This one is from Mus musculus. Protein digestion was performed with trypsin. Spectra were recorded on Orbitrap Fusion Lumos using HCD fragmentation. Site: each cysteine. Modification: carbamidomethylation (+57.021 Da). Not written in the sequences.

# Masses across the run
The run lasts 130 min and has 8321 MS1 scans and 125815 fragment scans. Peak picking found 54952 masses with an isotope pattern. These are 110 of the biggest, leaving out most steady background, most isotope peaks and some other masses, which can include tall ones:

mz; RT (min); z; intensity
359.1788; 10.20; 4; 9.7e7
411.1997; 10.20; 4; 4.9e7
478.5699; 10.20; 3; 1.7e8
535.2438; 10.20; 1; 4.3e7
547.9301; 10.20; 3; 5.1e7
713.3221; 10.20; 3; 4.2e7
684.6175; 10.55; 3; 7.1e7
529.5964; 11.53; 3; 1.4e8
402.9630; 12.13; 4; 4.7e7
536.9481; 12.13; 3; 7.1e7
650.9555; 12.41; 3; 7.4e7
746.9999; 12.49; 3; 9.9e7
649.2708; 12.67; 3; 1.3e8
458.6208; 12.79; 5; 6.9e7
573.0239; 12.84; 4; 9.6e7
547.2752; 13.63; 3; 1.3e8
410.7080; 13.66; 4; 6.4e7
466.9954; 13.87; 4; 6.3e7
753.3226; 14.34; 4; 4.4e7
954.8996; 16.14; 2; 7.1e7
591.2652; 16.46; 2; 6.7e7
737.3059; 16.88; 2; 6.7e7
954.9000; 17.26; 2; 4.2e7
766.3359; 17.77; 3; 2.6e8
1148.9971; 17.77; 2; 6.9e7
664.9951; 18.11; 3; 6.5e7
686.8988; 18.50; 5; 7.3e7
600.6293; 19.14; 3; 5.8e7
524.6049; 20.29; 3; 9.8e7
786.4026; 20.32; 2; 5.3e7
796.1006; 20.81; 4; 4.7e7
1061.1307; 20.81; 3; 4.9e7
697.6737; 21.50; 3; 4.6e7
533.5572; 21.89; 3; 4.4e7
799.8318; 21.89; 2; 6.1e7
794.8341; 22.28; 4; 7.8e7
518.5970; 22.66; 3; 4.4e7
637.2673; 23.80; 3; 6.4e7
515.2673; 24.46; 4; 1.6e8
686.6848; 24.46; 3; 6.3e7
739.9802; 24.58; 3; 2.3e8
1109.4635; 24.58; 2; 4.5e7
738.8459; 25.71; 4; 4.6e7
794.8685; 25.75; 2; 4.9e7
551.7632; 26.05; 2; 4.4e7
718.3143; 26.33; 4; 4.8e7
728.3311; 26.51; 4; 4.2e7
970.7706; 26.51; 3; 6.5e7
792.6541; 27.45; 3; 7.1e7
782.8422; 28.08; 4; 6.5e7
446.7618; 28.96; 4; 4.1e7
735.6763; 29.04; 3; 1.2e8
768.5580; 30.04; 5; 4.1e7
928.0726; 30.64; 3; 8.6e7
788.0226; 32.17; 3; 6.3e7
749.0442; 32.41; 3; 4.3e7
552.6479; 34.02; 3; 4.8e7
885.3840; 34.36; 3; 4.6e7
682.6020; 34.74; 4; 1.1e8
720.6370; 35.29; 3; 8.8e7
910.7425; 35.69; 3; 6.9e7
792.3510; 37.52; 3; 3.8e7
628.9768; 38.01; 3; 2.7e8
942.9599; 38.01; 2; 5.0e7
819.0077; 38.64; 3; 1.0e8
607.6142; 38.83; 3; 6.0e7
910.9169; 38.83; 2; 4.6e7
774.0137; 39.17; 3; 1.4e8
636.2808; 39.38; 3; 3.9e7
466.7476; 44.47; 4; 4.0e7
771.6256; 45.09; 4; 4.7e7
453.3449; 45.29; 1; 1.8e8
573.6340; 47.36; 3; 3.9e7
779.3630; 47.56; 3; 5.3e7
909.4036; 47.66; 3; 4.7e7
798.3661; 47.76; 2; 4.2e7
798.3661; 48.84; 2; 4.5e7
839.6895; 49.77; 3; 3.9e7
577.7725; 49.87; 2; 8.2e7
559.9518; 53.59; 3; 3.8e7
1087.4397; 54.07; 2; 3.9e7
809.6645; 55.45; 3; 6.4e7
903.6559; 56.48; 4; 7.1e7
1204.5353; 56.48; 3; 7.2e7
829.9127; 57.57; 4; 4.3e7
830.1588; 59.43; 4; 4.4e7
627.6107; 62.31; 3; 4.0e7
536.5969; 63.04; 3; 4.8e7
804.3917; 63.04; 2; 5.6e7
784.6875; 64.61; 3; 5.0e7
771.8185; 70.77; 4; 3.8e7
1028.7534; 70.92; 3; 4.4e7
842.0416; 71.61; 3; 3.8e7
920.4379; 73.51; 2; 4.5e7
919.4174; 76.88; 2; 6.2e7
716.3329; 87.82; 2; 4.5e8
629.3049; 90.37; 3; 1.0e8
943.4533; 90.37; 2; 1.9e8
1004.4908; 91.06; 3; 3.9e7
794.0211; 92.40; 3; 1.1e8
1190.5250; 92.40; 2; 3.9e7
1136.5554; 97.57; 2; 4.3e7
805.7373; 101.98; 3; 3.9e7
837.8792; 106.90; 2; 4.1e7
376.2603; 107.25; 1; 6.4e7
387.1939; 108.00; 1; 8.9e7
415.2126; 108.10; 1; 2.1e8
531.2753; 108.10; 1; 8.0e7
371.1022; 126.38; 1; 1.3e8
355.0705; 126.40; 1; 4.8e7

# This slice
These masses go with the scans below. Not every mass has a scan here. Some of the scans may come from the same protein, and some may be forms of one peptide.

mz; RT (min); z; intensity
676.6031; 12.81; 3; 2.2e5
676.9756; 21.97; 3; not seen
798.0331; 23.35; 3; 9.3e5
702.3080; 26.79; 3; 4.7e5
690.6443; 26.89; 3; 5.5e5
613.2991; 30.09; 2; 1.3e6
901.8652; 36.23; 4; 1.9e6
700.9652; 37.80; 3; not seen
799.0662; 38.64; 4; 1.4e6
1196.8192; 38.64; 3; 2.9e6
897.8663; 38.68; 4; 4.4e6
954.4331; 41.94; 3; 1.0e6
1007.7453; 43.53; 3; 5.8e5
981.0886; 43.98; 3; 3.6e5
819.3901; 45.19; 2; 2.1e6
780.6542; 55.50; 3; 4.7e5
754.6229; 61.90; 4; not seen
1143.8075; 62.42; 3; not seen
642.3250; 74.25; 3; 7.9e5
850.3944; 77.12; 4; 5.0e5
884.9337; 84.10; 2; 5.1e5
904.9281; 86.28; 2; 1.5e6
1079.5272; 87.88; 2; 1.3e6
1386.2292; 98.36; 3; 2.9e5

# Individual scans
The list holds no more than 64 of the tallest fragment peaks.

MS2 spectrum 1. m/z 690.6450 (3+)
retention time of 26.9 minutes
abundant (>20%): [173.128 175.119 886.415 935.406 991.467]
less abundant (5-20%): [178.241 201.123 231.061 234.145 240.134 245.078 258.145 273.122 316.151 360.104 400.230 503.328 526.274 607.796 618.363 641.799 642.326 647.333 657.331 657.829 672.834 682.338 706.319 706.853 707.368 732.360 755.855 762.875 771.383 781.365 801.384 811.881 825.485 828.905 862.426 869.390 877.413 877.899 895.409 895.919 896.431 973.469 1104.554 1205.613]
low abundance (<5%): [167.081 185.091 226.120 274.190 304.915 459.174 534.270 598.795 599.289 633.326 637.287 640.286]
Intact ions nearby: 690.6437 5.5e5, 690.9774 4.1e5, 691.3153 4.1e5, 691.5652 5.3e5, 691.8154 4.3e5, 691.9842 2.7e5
Interpretation: SIDDEVVEQRS[Phospho]GSSTPQR
Match confidence: 0.60
Could also be: SIDDEVVEQRSGSST[Phospho]PQR (0.20); SIDDEVVEQRSGSS[Phospho]TPQR (0.10); SIDDEVVEQRSGS[Phospho]STPQR (0.05)
Peak annotations, taking the likeliest candidate:
| m/z | ion |
|---|---|
| 175.119 | y1 |
| 400.230 | y3 |
| 732.360 | y7 |
| 706.319 | y12++ |
| 755.855 | y13++ |
| 877.899 | y15++ |
| 935.406 | y16++ |
| 201.123 | b2 |
| 316.151 | b3 |
| 657.331 | y6-H2O |
| 801.384 | y8-H3PO4 |
| 607.796 | y11-H3PO4++ |
| 771.383 | y14-H3PO4++ |
| 828.905 | y15-H3PO4++ |
| 886.415 | y16-H3PO4++ |
| 869.390 | b8-H2O |
| 173.128 | a2 |
| 226.120 | internal PQ |
| 231.061 | internal DD |
| 245.078 | internal DE |
| 360.104 | internal DDE |
| 459.174 | internal DDEV |

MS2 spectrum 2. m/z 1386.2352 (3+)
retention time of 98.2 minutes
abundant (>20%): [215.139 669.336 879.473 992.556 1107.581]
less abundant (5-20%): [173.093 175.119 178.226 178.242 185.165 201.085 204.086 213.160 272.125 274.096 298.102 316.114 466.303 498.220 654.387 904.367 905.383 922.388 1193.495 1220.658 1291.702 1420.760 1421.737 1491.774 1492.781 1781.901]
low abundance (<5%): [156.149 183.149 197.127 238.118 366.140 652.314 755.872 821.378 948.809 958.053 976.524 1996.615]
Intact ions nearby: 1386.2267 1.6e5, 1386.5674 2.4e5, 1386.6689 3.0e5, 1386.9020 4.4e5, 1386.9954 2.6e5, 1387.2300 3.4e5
Interpretation: EADLSDQYEAACES[Phospho]ACSEAES[Phospho]TTAEALDLPLPSYFR
Match confidence: 0.15
Could also be: EADLSDQYEAACESACS[Phospho]EAES[Phospho]TTAEALDLPLPSYFR (0.15); EADLSDQYEAACES[Phospho]ACS[Phospho]EAESTTAEALDLPLPSYFR (0.10); EADLSDQYEAACES[Phospho]ACSEAEST[Phospho]TAEALDLPLPSYFR (0.05)
Peak annotations, taking the likeliest candidate:
| m/z | ion |
|---|---|
| 175.119 | y1 |
| 669.336 | y5 |
| 879.473 | y7 |
| 992.556 | y8 |
| 1107.581 | y9 |
| 1220.658 | y10 |
| 1291.702 | y11 |
| 1420.760 | y12 |
| 1491.774 | y13 |
| 201.085 | b2 |
| 316.114 | b3 |
| 922.388 | b8 |
| 1193.495 | b11 |
| 652.314 | y5-NH3 |
| 298.102 | b3-H2O |
| 498.220 | b5-H2O |
| 904.367 | b8-H2O |
| 173.093 | a2 |
| 272.125 | internal EAA |
| 1492.781 | y13 M+1 |

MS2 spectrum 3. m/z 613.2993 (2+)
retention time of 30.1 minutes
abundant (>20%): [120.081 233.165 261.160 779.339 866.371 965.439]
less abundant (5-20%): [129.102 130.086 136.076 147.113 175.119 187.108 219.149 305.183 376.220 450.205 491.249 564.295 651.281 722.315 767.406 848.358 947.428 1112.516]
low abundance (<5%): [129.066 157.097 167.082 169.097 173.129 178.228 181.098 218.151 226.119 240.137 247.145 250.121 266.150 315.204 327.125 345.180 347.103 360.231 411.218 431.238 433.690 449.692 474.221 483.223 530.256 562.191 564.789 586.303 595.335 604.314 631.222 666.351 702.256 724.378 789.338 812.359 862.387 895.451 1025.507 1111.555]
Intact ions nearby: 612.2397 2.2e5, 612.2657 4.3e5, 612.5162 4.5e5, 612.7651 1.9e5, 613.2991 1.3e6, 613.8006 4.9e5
Interpretation: LFVSGACDASAK
Match confidence: 0.99
Peak annotations:
| m/z | ion |
|---|---|
| 147.113 | y1 |
| 218.151 | y2 |
| 305.183 | y3 |
| 376.220 | y4 |
| 491.249 | y5 |
| 651.281 | y6 |
| 722.315 | y7 |
| 779.339 | y8 |
| 866.371 | y9 |
| 433.690 | y9++ |
| 965.439 | y10 |
| 483.223 | y10++ |
| 1112.516 | y11 |
| 261.160 | b2 |
| 360.231 | b3 |
| 129.102 | y1-H2O |
| 130.086 | y1-NH3 |
| 474.221 | y5-NH3 |
| 848.358 | y9-H2O |
| 947.428 | y10-H2O |
| 233.165 | a2 |
| 129.066 | internal GA |
| 169.097 | internal VS-H2O |
| 187.108 | internal VS |
| 219.149 | internal FV-CO |
| 247.145 | internal FV |
| 347.103 | internal ACD |
| 120.081 | immonium F |

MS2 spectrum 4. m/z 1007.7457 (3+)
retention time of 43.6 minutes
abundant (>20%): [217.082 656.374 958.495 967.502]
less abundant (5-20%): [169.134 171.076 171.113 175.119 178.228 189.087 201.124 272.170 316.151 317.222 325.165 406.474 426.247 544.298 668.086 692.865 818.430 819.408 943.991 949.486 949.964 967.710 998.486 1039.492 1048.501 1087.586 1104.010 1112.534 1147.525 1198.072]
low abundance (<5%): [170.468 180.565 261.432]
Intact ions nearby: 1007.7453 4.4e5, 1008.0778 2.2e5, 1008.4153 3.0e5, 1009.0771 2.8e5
Interpretation: SEVTS[Phospho]QS[Phospho]GLSNSSDS[Phospho]LDSSTRPPSVTR
Match confidence: 0.25
Could also be: SEVT[Phospho]SQS[Phospho]GLSNSSDS[Phospho]LDSSTRPPSVTR (0.15); SEVT[Phospho]S[Phospho]QSGLSNSSDS[Phospho]LDSSTRPPSVTR (0.15)
Peak annotations, taking the likeliest candidate:
| m/z | ion |
|---|---|
| 175.119 | y1 |
| 656.374 | y6 |
| 1087.586 | y10 |
| 544.298 | y10++ |
| 217.082 | b2 |
| 316.151 | b3 |
| 692.865 | y13-H3PO4++ |
| 189.087 | a2 |

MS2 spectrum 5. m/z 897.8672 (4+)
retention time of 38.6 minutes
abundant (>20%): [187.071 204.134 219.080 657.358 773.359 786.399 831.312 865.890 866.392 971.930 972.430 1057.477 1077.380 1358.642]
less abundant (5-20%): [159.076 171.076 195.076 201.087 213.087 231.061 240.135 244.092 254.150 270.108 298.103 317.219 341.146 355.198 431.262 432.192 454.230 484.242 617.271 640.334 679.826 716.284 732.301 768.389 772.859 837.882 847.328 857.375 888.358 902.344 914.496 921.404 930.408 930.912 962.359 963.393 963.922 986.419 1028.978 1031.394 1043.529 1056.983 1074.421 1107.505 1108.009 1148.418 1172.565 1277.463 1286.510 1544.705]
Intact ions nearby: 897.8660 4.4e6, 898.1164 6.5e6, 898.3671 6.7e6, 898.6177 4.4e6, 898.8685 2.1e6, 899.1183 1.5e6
Interpretation: DMKGGQDDDDAETGLT[Phospho]EGEGEGEEEKEPENLGK
Match confidence: 0.98
Peak annotations:
| m/z | ion |
|---|---|
| 204.134 | y2 |
| 317.219 | y3 |
| 431.262 | y4 |
| 657.358 | y6 |
| 786.399 | y7 |
| 914.496 | y8 |
| 1043.529 | y9 |
| 1358.642 | y12 |
| 679.826 | y12++ |
| 1544.705 | y14 |
| 772.859 | y14++ |
| 865.890 | y16++ |
| 930.408 | y17++ |
| 432.192 | b4 |
| 617.271 | b6 |
| 732.301 | b7 |
| 847.328 | b8 |
| 962.359 | b9 |
| 1077.380 | b10 |
| 1148.418 | b11 |
| 1277.463 | b12 |
| 640.334 | y6-NH3 |
| 768.389 | y7-H2O |
| 857.375 | y16-NH3++ |
| 921.404 | y17-H2O++ |
| 971.930 | y18-H3PO4++ |
| 1056.983 | y20-H3PO4++ |
| 1107.505 | y21-H3PO4++ |
| 219.080 | a2 |
| 159.076 | internal TG |
| 187.071 | internal DA |
| 201.087 | internal AE |
| 231.061 | internal DD |
| 244.092 | internal QD |
| 341.146 | internal PEN |
| 355.198 | internal KEP |
| 454.230 | internal PENL |
| 484.242 | internal EKEP |
| 773.359 | y14++ M+1 |
| 866.392 | y16++ M+1 |
| 930.912 | y17++ M+1 |
| 972.430 | y18-H3PO4++ M+1 |
| 1057.477 | y20-H3PO4++ M+1 |
| 1108.009 | y21-H3PO4++ M+1 |

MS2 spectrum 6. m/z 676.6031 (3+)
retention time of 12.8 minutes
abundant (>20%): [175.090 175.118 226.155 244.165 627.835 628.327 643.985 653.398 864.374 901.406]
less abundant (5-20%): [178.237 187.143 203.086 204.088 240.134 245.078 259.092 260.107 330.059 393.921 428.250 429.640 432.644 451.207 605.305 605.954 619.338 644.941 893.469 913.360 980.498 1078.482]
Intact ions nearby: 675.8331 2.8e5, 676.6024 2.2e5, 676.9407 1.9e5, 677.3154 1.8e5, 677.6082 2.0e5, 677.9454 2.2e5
Interpretation: AMGDEDSDESGGGS[Phospho]PKPSPK
Match confidence: 0.85
Peak annotations:
| m/z | ion |
|---|---|
| 244.165 | y2 |
| 428.250 | y4 |
| 653.398 | y6 |
| 1078.482 | y11 |
| 913.360 | y18++ |
| 203.086 | b2 |
| 260.107 | b3 |
| 226.155 | y2-H2O |
| 864.374 | y18-H3PO4++ |
| 175.090 | a2 |

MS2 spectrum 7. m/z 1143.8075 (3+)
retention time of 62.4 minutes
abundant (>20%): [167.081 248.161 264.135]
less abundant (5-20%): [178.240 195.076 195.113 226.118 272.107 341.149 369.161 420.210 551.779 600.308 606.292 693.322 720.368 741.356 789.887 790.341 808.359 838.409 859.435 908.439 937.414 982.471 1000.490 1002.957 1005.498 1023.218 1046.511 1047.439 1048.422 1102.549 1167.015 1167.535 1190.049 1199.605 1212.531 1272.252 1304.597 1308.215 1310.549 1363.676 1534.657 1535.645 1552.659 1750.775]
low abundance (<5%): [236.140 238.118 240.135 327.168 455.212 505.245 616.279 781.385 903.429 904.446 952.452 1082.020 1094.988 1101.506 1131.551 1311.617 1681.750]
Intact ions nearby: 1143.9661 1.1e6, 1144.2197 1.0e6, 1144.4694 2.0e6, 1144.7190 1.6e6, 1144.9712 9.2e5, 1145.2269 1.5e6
Interpretation: AIQAGCS[Phospho]QEEDSVSLQS[Phospho]LS[Phospho]PPPSTGSLSNSR
Match confidence: 0.10
Could also be: AIQAGCS[Phospho]QEEDS[Phospho]VSLQSLS[Phospho]PPPSTGSLSNSR (0.10); AIQAGCS[Phospho]QEEDSVS[Phospho]LQSLS[Phospho]PPPSTGSLSNSR (0.10); AIQAGCSQEEDS[Phospho]VSLQS[Phospho]LS[Phospho]PPPSTGSLSNSR (0.05)
Peak annotations, taking the likeliest candidate:
| m/z | ion |
|---|---|
| 720.368 | y7 |
| 908.439 | y9 |
| 1005.498 | y10 |
| 1102.549 | y11 |
| 551.779 | y11++ |
| 1199.605 | y12 |
| 600.308 | y12++ |

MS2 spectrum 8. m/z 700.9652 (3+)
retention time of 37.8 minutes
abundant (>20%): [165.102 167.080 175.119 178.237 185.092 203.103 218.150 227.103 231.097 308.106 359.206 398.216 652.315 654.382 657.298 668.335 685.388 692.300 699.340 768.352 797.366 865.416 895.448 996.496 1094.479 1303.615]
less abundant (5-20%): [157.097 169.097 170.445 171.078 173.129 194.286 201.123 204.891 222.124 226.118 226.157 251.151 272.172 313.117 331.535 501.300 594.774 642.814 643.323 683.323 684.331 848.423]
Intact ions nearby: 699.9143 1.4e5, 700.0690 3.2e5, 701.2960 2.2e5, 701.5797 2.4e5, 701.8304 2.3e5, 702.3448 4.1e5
Interpretation: TEMDKSPFNSPS[Phospho]PQDSPR with an M+1 precursor
Match confidence: 0.85
Peak annotations:
| m/z | ion |
|---|---|
| 175.119 | y1 |
| 272.172 | y2 |
| 359.206 | y3 |
| 699.340 | y6 |
| 231.097 | b2 |
| 692.300 | b6 |
| 768.352 | y7-H3PO4 |
| 865.416 | y8-H3PO4 |
| 203.103 | a2 |

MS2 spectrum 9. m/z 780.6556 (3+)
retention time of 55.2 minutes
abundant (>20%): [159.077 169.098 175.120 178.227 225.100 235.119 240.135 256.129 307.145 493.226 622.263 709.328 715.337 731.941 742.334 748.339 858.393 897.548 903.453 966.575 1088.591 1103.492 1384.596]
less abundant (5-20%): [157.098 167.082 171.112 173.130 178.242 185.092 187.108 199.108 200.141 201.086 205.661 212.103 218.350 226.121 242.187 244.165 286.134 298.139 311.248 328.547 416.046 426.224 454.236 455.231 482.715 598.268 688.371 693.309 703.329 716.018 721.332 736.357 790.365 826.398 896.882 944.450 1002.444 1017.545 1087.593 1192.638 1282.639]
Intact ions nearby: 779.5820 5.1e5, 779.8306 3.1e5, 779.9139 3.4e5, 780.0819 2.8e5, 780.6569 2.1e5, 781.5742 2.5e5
Interpretation: HPS[Phospho]IETLDS[Phospho]PTGSHVEWCK
Match confidence: 0.65
Could also be: HPSIET[Phospho]LDS[Phospho]PTGSHVEWCK (0.20)
Peak annotations, taking the likeliest candidate:
| m/z | ion |
|---|---|
| 307.145 | y2 |
| 493.226 | y3 |
| 622.263 | y4 |
| 721.332 | y5 |
| 858.393 | y6 |
| 1002.444 | y8 |
| 1103.492 | y9 |
| 235.119 | b2 |
| 703.329 | y5-H2O |
| 256.129 | internal PTG |

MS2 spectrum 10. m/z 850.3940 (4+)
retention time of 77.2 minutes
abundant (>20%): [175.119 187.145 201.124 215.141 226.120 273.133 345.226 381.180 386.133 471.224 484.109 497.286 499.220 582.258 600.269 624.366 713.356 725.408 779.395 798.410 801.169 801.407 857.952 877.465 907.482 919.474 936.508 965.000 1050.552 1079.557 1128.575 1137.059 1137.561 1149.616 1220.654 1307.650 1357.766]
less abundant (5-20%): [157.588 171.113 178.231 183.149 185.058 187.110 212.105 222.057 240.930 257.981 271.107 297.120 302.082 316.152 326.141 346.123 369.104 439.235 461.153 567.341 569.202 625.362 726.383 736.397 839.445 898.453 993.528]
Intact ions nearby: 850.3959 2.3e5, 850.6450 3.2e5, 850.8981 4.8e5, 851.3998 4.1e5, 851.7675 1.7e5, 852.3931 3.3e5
Interpretation: SNS[Phospho]DITISDIDTEDVLDQHAVNPNTGAALHR
Match confidence: 0.65
Could also be: S[Phospho]NSDITISDIDTEDVLDQHAVNPNTGAALHR (0.30)
Peak annotations, taking the likeliest candidate:
| m/z | ion |
|---|---|
| 175.119 | y1 |
| 567.341 | y5 |
| 624.366 | y6 |
| 725.408 | y7 |
| 839.445 | y8 |
| 936.508 | y9 |
| 1050.552 | y10 |
| 1149.616 | y11 |
| 1220.654 | y12 |
| 1079.557 | y20++ |
| 1137.059 | y21++ |
| 484.109 | b4 |
| 919.474 | y9-NH3 |
| 185.058 | b2-NH3 |
| 271.107 | b3-H3PO4 |
| 386.133 | b4-H3PO4 |
| 499.220 | b5-H3PO4 |
| 600.269 | b6-H3PO4 |
| 713.356 | b7-H3PO4 |
| 171.113 | internal AV |
| 187.145 | internal IT-CO |
| 201.124 | internal IS |
| 212.105 | internal NP |
| 215.141 | internal IT |
| 316.152 | internal ISD |
| 461.153 | internal DTED |
| 1137.561 | y21++ M+1 |

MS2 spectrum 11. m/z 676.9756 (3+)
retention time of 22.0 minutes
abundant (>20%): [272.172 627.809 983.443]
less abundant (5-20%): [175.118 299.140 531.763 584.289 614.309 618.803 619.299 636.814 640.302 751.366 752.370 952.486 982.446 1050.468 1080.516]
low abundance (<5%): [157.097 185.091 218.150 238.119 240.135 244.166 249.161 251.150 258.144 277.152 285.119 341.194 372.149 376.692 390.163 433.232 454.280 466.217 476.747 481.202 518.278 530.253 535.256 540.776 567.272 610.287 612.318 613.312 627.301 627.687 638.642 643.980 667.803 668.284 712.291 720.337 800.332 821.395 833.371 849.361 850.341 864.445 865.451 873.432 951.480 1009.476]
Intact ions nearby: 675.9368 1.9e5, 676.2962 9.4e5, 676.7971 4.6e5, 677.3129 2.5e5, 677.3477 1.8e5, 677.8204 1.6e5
Interpretation: EKYM[Oxidation]ALSLQSFCPT[Phospho]TR with an M+1 precursor
Match confidence: 0.15
Could also be: EKYM[Oxidation]ALSLQSFCPTT[Phospho]R with an M+1 precursor (0.05); EKYM[Oxidation]ALSLQS[Phospho]FCPTTR with an M+1 precursor (0.05)
Peak annotations, taking the likeliest candidate:
| m/z | ion |
|---|---|
| 175.118 | y1 |
| 258.144 | b2 |
| 752.370 | b6 |
| 376.692 | b6++ |
| 952.486 | b8 |
| 476.747 | b8++ |
| 540.776 | b9++ |
| 584.289 | b10++ |
| 240.135 | b2-H2O |
| 821.395 | b7-H2O |
| 531.763 | b9-H2O++ |
| 643.980 | parent-H3PO4+++ |

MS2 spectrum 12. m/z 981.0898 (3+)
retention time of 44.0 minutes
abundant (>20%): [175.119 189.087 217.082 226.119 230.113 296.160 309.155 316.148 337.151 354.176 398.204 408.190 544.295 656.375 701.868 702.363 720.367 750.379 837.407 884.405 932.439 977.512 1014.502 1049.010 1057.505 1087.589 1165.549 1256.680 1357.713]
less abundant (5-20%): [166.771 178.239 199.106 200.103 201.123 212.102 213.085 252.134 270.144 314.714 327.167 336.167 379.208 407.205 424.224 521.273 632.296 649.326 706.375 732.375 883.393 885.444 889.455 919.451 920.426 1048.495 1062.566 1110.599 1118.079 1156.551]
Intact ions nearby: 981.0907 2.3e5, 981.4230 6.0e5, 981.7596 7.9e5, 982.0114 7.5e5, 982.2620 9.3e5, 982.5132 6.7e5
Interpretation: SEVTS[Phospho]QSGLSNS[Phospho]SDSLDSSTRPPSVTR
Match confidence: 0.15
Could also be: SEVTSQS[Phospho]GLSNS[Phospho]SDSLDSSTRPPSVTR (0.10); SEVTS[Phospho]QSGLSNSS[Phospho]DSLDSSTRPPSVTR (0.10); SEVTSQS[Phospho]GLSNSS[Phospho]DSLDSSTRPPSVTR (0.10)
Peak annotations, taking the likeliest candidate:
| m/z | ion |
|---|---|
| 175.119 | y1 |
| 656.375 | y6 |
| 1087.589 | y10 |
| 544.295 | y10++ |
| 701.868 | y13++ |
| 217.082 | b2 |
| 316.148 | b3 |
| 750.379 | y14-H2O++ |
| 837.407 | y16-H3PO4++ |
| 189.087 | a2 |

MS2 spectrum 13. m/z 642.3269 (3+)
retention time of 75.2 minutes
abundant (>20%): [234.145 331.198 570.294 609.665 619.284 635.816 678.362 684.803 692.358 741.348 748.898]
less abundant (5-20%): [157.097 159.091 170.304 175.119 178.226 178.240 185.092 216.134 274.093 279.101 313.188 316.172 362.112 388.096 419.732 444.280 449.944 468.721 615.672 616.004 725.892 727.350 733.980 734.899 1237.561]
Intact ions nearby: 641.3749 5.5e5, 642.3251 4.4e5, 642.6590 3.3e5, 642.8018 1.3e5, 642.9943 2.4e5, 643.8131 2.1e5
Interpretation: RS[Phospho]LDRLDSVDMLLPSK
Match confidence: 0.85
Could also be: RSLDRLDS[Phospho]VDMLLPSK (0.05)
Peak annotations, taking the likeliest candidate:
| m/z | ion |
|---|---|
| 234.145 | y2 |
| 331.198 | y3 |
| 444.280 | y4 |
| 468.721 | b7++ |
| 1237.561 | b10 |
| 619.284 | b10++ |
| 684.803 | b11++ |
| 741.348 | b12++ |
| 216.134 | y2-H2O |
| 313.188 | y3-H2O |
| 157.097 | y3-H2O++ |
| 419.732 | b7-H3PO4++ |
| 570.294 | b10-H3PO4++ |
| 635.816 | b11-H3PO4++ |
| 692.358 | b12-H3PO4++ |
| 748.898 | b13-H3PO4++ |
| 609.665 | parent-H3PO4+++ |
| 185.092 | internal PS |

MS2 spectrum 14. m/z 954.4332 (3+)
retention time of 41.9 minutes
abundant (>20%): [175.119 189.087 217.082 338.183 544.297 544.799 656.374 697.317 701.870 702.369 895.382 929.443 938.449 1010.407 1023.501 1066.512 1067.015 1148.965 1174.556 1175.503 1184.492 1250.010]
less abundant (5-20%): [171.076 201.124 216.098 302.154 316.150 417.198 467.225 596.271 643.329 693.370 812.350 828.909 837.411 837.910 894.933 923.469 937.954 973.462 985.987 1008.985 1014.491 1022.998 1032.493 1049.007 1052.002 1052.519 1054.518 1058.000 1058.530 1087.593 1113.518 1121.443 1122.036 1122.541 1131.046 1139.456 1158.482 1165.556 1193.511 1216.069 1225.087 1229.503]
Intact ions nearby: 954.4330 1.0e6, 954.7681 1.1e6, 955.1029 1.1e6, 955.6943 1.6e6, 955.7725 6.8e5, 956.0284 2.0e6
Interpretation: SEVTSQSGLSNS[Phospho]SDSLDSSTRPPSVTR
Match confidence: 0.45
Could also be: SEVTSQSGLSNSS[Phospho]DSLDSSTRPPSVTR (0.40); SEVTSQSGLS[Phospho]NSSDSLDSSTRPPSVTR (0.05)
Peak annotations, taking the likeliest candidate:
| m/z | ion |
|---|---|
| 175.119 | y1 |
| 656.374 | y6 |
| 1087.593 | y10 |
| 544.297 | y10++ |
| 701.870 | y13++ |
| 217.082 | b2 |
| 316.150 | b3 |
| 417.198 | b4 |
| 837.411 | y16-H3PO4++ |
| 937.954 | y18-H3PO4++ |
| 1022.998 | y20-H3PO4++ |
| 1066.512 | y21-H3PO4++ |
| 189.087 | a2 |
| 544.799 | y10++ M+1 |
| 702.369 | y13++ M+1 |
| 837.910 | y16-H3PO4++ M+1 |
| 1023.501 | y20-H3PO4++ M+1 |
| 1067.015 | y21-H3PO4++ M+1 |

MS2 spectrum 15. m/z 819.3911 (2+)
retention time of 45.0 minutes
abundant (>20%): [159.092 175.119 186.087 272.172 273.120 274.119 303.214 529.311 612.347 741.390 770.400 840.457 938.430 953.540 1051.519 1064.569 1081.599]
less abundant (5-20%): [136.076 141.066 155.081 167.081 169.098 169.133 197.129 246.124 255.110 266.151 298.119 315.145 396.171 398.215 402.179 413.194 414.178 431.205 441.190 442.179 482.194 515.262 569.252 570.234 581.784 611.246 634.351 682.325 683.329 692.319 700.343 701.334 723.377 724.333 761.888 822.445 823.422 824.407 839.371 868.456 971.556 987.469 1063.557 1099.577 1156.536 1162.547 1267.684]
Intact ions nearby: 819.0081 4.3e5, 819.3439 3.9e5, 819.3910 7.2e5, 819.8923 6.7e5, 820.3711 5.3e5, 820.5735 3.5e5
Interpretation: ANSWQLVET[Phospho]PEKR
Match confidence: 0.99
Peak annotations:
| m/z | ion |
|---|---|
| 175.119 | y1 |
| 303.214 | y2 |
| 529.311 | y4 |
| 839.371 | y6 |
| 938.430 | y7 |
| 1051.519 | y8 |
| 683.329 | y10++ |
| 186.087 | b2 |
| 273.120 | b3 |
| 700.343 | b6 |
| 612.347 | y5-H3PO4 |
| 692.319 | y5-H2O |
| 741.390 | y6-H3PO4 |
| 840.457 | y7-H3PO4 |
| 953.540 | y8-H3PO4 |
| 1081.599 | y9-H3PO4 |
| 1162.547 | y9-NH3 |
| 581.784 | y9-NH3++ |
| 1267.684 | y10-H3PO4 |
| 634.351 | y10-H3PO4++ |
| 255.110 | b3-H2O |
| 441.190 | b4-H2O |
| 442.179 | b4-NH3 |
| 569.252 | b5-H2O |
| 570.234 | b5-NH3 |
| 682.325 | b6-H2O |
| 770.400 | parent-H3PO4++ |
| 246.124 | internal SW-CO |
| 274.119 | internal SW |
| 315.145 | internal WQ |
| 402.179 | internal SWQ |
| 515.262 | internal SWQL |
| 159.092 | immonium W |

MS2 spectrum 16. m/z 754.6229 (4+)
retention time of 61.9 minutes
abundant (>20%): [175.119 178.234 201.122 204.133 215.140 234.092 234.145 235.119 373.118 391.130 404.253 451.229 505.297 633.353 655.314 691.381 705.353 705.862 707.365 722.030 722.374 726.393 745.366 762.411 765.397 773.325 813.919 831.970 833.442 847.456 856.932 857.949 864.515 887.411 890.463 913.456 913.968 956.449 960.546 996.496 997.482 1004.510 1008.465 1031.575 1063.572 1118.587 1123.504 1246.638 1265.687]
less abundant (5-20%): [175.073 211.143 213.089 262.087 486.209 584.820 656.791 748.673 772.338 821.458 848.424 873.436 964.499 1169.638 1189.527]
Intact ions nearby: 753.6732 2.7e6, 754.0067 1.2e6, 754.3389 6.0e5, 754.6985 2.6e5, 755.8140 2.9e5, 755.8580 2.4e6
Interpretation: S[Phospho]QSLPHSATVTLSGTSDPHALADSALSKR with an M+1 precursor
Match confidence: 0.75
Could also be: SQS[Phospho]LPHSATVTLSGTSDPHALADSALSKR with an M+1 precursor (0.05)
Peak annotations, taking the likeliest candidate:
| m/z | ion |
|---|---|
| 175.119 | y1 |
| 847.456 | y8 |
| 960.546 | y9 |
| 1031.575 | y10 |
| 584.820 | y11++ |
| 1265.687 | y12 |
| 633.353 | y12++ |
| 856.932 | y17++ |
| 913.456 | y18++ |
| 1189.527 | b11 |
| 848.424 | y17-NH3++ |
| 1004.510 | y20-H2O++ |
| 486.209 | b9-H2O++ |

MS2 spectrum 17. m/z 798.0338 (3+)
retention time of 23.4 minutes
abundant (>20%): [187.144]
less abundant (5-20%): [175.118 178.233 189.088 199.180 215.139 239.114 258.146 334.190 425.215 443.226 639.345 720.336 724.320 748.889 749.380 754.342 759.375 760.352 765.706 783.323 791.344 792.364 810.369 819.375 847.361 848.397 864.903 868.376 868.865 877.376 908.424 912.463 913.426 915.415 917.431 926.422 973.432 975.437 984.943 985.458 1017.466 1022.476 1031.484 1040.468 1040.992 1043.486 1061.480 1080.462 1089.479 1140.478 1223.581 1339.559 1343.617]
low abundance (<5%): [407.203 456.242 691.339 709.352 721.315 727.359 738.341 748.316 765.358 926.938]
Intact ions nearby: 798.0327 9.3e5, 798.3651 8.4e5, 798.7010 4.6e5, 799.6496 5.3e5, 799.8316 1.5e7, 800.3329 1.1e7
Interpretation: TISSSSERGSS[Phospho]PTHSATPVHTSV
Match confidence: 0.45
Could also be: TISSSSERGS[Phospho]SPTHSATPVHTSV (0.15); TISSSSERGSSPTHS[Phospho]ATPVHTSV (0.10); TISSSSERGSSPTHSAT[Phospho]PVHTSV (0.10)
Peak annotations, taking the likeliest candidate:
| m/z | ion |
|---|---|
| 443.226 | y4 |
| 639.345 | y6 |
| 915.415 | y17++ |
| 1089.479 | y21++ |
| 215.139 | b2 |
| 877.376 | b17++ |
| 975.437 | b19++ |
| 425.215 | y4-H2O |
| 1061.480 | b11-H3PO4 |
| 1339.559 | b13-H2O |
| 868.376 | b17-H2O++ |
| 868.865 | b17-NH3++ |
| 187.144 | a2 |
| 792.364 | parent-NH3+++ |
| 189.088 | internal TS |
| 239.114 | internal TH |
| 334.190 | internal PVH |

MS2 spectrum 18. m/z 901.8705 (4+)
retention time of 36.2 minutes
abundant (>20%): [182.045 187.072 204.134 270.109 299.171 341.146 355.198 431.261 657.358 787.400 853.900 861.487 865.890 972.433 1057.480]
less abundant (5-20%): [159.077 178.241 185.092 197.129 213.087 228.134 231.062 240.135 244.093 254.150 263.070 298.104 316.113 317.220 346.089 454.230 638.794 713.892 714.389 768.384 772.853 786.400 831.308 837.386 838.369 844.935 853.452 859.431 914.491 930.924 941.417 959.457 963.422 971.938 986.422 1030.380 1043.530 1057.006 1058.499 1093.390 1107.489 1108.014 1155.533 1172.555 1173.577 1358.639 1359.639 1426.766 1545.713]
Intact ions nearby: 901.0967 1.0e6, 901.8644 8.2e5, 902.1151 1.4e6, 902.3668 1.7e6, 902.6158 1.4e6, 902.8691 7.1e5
Relative to scan 5, the neutral mass is about 16.01 Da heavier. The peaks in common include that scan's y4, y6, y7, y8, y9, y12, y14++ and y16++. Shifted by that mass: scan 5's b10 to 1093.390.
Interpretation: DM[Oxidation]KGGQDDDDAETGLT[Phospho]EGEGEGEEEKEPENLGK
Match confidence: 0.65
Could also be: DM[Oxidation]KGGQDDDDAET[Phospho]GLTEGEGEGEEEKEPENLGK (0.25)
Peak annotations, taking the likeliest candidate:
| m/z | ion |
|---|---|
| 204.134 | y2 |
| 317.220 | y3 |
| 431.261 | y4 |
| 657.358 | y6 |
| 786.400 | y7 |
| 914.491 | y8 |
| 1043.530 | y9 |
| 1358.639 | y12 |
| 772.853 | y14++ |
| 837.386 | y15++ |
| 865.890 | y16++ |
| 263.070 | b2 |
| 1093.390 | b10 |
| 768.384 | y7-H2O |
| 1155.533 | y10-NH3 |
| 971.938 | y18-H3PO4++ |
| 1107.489 | y21-H3PO4++ |
| 244.093 | internal GEG |
| 298.104 | internal DAE-H2O |
| 316.113 | internal DAE |
| 341.146 | internal PEN |
| 346.089 | internal DDD |
| 355.198 | internal KEP |
| 454.230 | internal PENL |
| 1359.639 | y12 M+1 |

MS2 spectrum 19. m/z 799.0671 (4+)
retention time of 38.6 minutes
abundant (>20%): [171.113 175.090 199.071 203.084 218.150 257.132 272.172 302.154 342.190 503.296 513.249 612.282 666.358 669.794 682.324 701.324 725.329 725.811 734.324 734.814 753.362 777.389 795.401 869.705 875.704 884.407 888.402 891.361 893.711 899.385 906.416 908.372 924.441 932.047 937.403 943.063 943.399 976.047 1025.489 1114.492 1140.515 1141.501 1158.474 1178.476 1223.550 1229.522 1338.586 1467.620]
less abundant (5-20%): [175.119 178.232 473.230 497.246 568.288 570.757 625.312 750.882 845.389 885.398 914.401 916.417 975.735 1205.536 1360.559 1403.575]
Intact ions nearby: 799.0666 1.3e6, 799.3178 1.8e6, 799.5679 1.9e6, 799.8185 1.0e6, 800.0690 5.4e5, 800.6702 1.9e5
Interpretation: GLMAGGRPEGQYS[Phospho]EDEDT[Phospho]DTEEYREAK
Match confidence: 0.75
Could also be: GLMAGGRPEGQY[Phospho]SEDEDT[Phospho]DTEEYREAK (0.15)
Peak annotations, taking the likeliest candidate:
| m/z | ion |
|---|---|
| 218.150 | y2 |
| 503.296 | y4 |
| 666.358 | y5 |
| 795.401 | y6 |
| 924.441 | y7 |
| 1025.489 | y8 |
| 513.249 | y8++ |
| 1140.515 | y9 |
| 570.757 | y9++ |
| 171.113 | b2 |
| 302.154 | b3 |
| 777.389 | y6-H2O |
| 1223.550 | y10-H3PO4 |
| 612.282 | y10-H3PO4++ |
| 1338.586 | y11-H3PO4 |
| 669.794 | y11-H3PO4++ |
| 1467.620 | y12-H3PO4 |
| 342.190 | internal AGGR |

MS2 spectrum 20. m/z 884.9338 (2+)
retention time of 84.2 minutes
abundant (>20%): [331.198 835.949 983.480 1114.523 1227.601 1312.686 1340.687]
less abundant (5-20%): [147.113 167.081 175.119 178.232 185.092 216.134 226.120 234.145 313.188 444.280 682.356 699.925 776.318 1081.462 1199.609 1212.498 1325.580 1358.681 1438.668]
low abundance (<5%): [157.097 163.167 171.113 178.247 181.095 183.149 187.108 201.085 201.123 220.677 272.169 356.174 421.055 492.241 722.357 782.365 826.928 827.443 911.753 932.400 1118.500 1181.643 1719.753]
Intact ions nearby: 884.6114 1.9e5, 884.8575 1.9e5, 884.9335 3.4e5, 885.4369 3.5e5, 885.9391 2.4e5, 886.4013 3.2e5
Compared with scan 13, this peptide measures about 156.11 Da lighter. The peaks in common include scan 13's y2, y3 and y4. Moved by the same mass: that scan's b10 to 1081.462 (b9 here).
Interpretation: SLDRLDS[Phospho]VDMLLPSK
Match confidence: 0.70
Could also be: S[Phospho]LDRLDSVDMLLPSK (0.30)
Peak annotations, taking the likeliest candidate:
| m/z | ion |
|---|---|
| 147.113 | y1 |
| 234.145 | y2 |
| 331.198 | y3 |
| 444.280 | y4 |
| 201.123 | b2 |
| 1081.462 | b9 |
| 1212.498 | b10 |
| 1325.580 | b11 |
| 1438.668 | b12 |
| 216.134 | y2-H2O |
| 313.188 | y3-H2O |
| 682.356 | b6-H2O |
| 983.480 | b9-H3PO4 |
| 492.241 | b9-H3PO4++ |
| 1114.523 | b10-H3PO4 |
| 1227.601 | b11-H3PO4 |
| 1340.687 | b12-H3PO4 |
| 835.949 | parent-H3PO4++ |
| 157.097 | internal PS-CO |
| 167.081 | internal PS-H2O |
| 185.092 | internal PS |

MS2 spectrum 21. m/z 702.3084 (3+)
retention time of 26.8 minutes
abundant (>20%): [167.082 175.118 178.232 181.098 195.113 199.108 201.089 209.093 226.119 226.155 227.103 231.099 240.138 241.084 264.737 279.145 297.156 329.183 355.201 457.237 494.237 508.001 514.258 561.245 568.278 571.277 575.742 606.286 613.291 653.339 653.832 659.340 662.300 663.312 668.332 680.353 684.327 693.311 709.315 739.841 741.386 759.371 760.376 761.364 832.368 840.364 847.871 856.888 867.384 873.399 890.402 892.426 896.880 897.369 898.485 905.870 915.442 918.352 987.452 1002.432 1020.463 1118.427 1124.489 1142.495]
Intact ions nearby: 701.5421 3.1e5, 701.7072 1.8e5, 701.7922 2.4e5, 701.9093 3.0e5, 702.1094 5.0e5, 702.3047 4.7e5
Interpretation: KSEGS[Phospho]PPPEEPEVTECPR
Match confidence: 0.80
Could also be: KS[Phospho]EGSPPPEEPEVTECPR (0.10)
Peak annotations, taking the likeliest candidate:
| m/z | ion |
|---|---|
| 175.118 | y1 |
| 561.245 | y4 |
| 662.300 | y5 |
| 761.364 | y6 |
| 890.402 | y7 |
| 987.452 | y8 |
| 494.237 | y8++ |
| 1118.427 | b10 |
| 199.108 | b2-NH3 |
| 568.278 | b6-H3PO4 |
| 1020.463 | b10-H3PO4 |

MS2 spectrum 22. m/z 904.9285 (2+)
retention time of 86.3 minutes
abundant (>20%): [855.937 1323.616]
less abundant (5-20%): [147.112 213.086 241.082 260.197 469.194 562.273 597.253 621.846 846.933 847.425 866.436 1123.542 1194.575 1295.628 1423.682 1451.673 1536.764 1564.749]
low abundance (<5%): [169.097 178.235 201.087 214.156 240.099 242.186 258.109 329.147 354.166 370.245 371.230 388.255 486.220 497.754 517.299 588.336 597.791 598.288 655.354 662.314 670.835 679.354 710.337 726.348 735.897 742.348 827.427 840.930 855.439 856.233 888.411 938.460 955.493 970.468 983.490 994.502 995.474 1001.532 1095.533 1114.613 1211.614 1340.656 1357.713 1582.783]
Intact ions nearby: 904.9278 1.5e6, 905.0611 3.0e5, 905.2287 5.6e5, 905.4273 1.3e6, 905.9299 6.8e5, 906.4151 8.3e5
Interpretation: [Acetyl]-S[Phospho]ELDQLRQEAEQLK
Match confidence: 0.99
Peak annotations:
| m/z | ion |
|---|---|
| 147.112 | y1 |
| 260.197 | y2 |
| 388.255 | y3 |
| 517.299 | y4 |
| 588.336 | y5 |
| 1001.532 | y8 |
| 1114.613 | y9 |
| 621.846 | y10++ |
| 1357.713 | y11 |
| 679.354 | y11++ |
| 735.897 | y12++ |
| 242.186 | y2-H2O |
| 370.245 | y3-H2O |
| 371.230 | y3-NH3 |
| 827.427 | y7-H2O |
| 1340.656 | y11-NH3 |
| 670.835 | y11-NH3++ |
| 1582.783 | y13-NH3 |
| 241.082 | b2-H3PO4 |
| 354.166 | b3-H3PO4 |
| 469.194 | b4-H3PO4 |
| 597.253 | b5-H3PO4 |
| 710.337 | b6-H3PO4 |
| 866.436 | b7-H3PO4 |
| 994.502 | b8-H3PO4 |
| 497.754 | b8-H3PO4++ |
| 1123.542 | b9-H3PO4 |
| 562.273 | b9-H3PO4++ |
| 1194.575 | b10-H3PO4 |
| 597.791 | b10-H3PO4++ |
| 1323.616 | b11-H3PO4 |
| 662.314 | b11-H3PO4++ |
| 1451.673 | b12-H3PO4 |
| 726.348 | b12-H3PO4++ |
| 1564.749 | b13-H3PO4 |
| 855.937 | parent-H3PO4++ |
| 201.087 | internal EA |
| 240.099 | internal QE-H2O |
| 258.109 | internal QE |
| 329.147 | internal QEA |
| 486.220 | internal ELDQ |
| 598.288 | b10-H3PO4++ M+1 |

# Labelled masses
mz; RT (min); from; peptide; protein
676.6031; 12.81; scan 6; AMGDEDSDESGGGS[Phospho]PKPSPK; Dlgap4
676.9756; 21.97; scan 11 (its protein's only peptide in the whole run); EKYM[Oxidation]ALSLQSFCPT[Phospho]TR with an M+1 precursor (only a guess); Ampd2, if the peptide is right (rests on one peptide)
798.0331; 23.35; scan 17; TISSSSERGSS[Phospho]PTHSATPVHTSV (only a guess); Mtmr1, if the peptide is right
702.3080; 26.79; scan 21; KSEGS[Phospho]PPPEEPEVTECPR (site uncertain); Sipa1l2
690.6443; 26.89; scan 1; SIDDEVVEQRS[Phospho]GSSTPQR (site uncertain); Prkaa2
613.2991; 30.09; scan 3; LFVSGACDASAK; Gnb1
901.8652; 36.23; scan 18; DM[Oxidation]KGGQDDDDAETGLT[Phospho]EGEGEGEEEKEPENLGK (site uncertain); Syt2
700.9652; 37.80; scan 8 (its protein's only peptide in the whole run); TEMDKSPFNSPS[Phospho]PQDSPR with an M+1 precursor; Nfic (rests on one peptide)
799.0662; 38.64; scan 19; GLMAGGRPEGQYS[Phospho]EDEDT[Phospho]DTEEYREAK (site uncertain); Ric8a
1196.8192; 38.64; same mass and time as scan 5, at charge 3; DMKGGQDDDDAETGLT[Phospho]EGEGEGEEEKEPENLGK; Syt2
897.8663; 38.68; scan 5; DMKGGQDDDDAETGLT[Phospho]EGEGEGEEEKEPENLGK; Syt2
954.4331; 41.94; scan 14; SEVTSQSGLSNS[Phospho]SDSLDSSTRPPSVTR (site uncertain); Dlgap4
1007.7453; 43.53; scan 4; SEVTS[Phospho]QS[Phospho]GLSNSSDS[Phospho]LDSSTRPPSVTR (only a guess); Dlgap4, if the peptide is right
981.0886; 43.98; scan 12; SEVTS[Phospho]QSGLSNS[Phospho]SDSLDSSTRPPSVTR (only a guess); Dlgap4, if the peptide is right
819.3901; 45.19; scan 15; ANSWQLVET[Phospho]PEKR; Dlgap4
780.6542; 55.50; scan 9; HPS[Phospho]IETLDS[Phospho]PTGSHVEWCK (site uncertain); Mtmr1
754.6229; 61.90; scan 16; S[Phospho]QSLPHSATVTLSGTSDPHALADSALSKR with an M+1 precursor (site uncertain); Tbc1d22a
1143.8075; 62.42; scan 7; AIQAGCS[Phospho]QEEDSVSLQS[Phospho]LS[Phospho]PPPSTGSLSNSR (only a guess); Dlgap4, if the peptide is right
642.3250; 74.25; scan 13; RS[Phospho]LDRLDSVDMLLPSK (site uncertain); Dlgap4
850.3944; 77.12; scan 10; SNS[Phospho]DITISDIDTEDVLDQHAVNPNTGAALHR (site uncertain); Sipa1l2
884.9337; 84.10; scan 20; SLDRLDS[Phospho]VDMLLPSK (site uncertain); Dlgap4
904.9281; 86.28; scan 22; [Acetyl]-S[Phospho]ELDQLRQEAEQLK; Gnb1
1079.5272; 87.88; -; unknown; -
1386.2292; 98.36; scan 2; EADLSDQYEAACES[Phospho]ACSEAES[Phospho]TTAEALDLPLPSYFR (only a guess); Dlgap4, if the peptide is right

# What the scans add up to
- Scans 3 and 22: 2 peptides of Guanine nucleotide-binding protein G(I)/G(S)/G(T) subunit beta-1 (Gnb1, P62874). These scans cover residues 2-15 and 198-209 of its 340 residues.
- Scans 6, 13, 14, 15 and 20: 5 peptides of Disks large-associated protein 4 (Dlgap4, B1AZP2). These scans cover residues 371-390, 414-429, 597-623 and 907-919 of its 992 residues. Scans 2, 4, 7 and 12 may belong here too.
- Scans 10 and 21: 2 peptides of Signal-induced proliferation-associated 1-like protein 2 (Sipa1l2, Q80TE4). These scans cover residues 161-191 and 1402-1419 of its 1722 residues.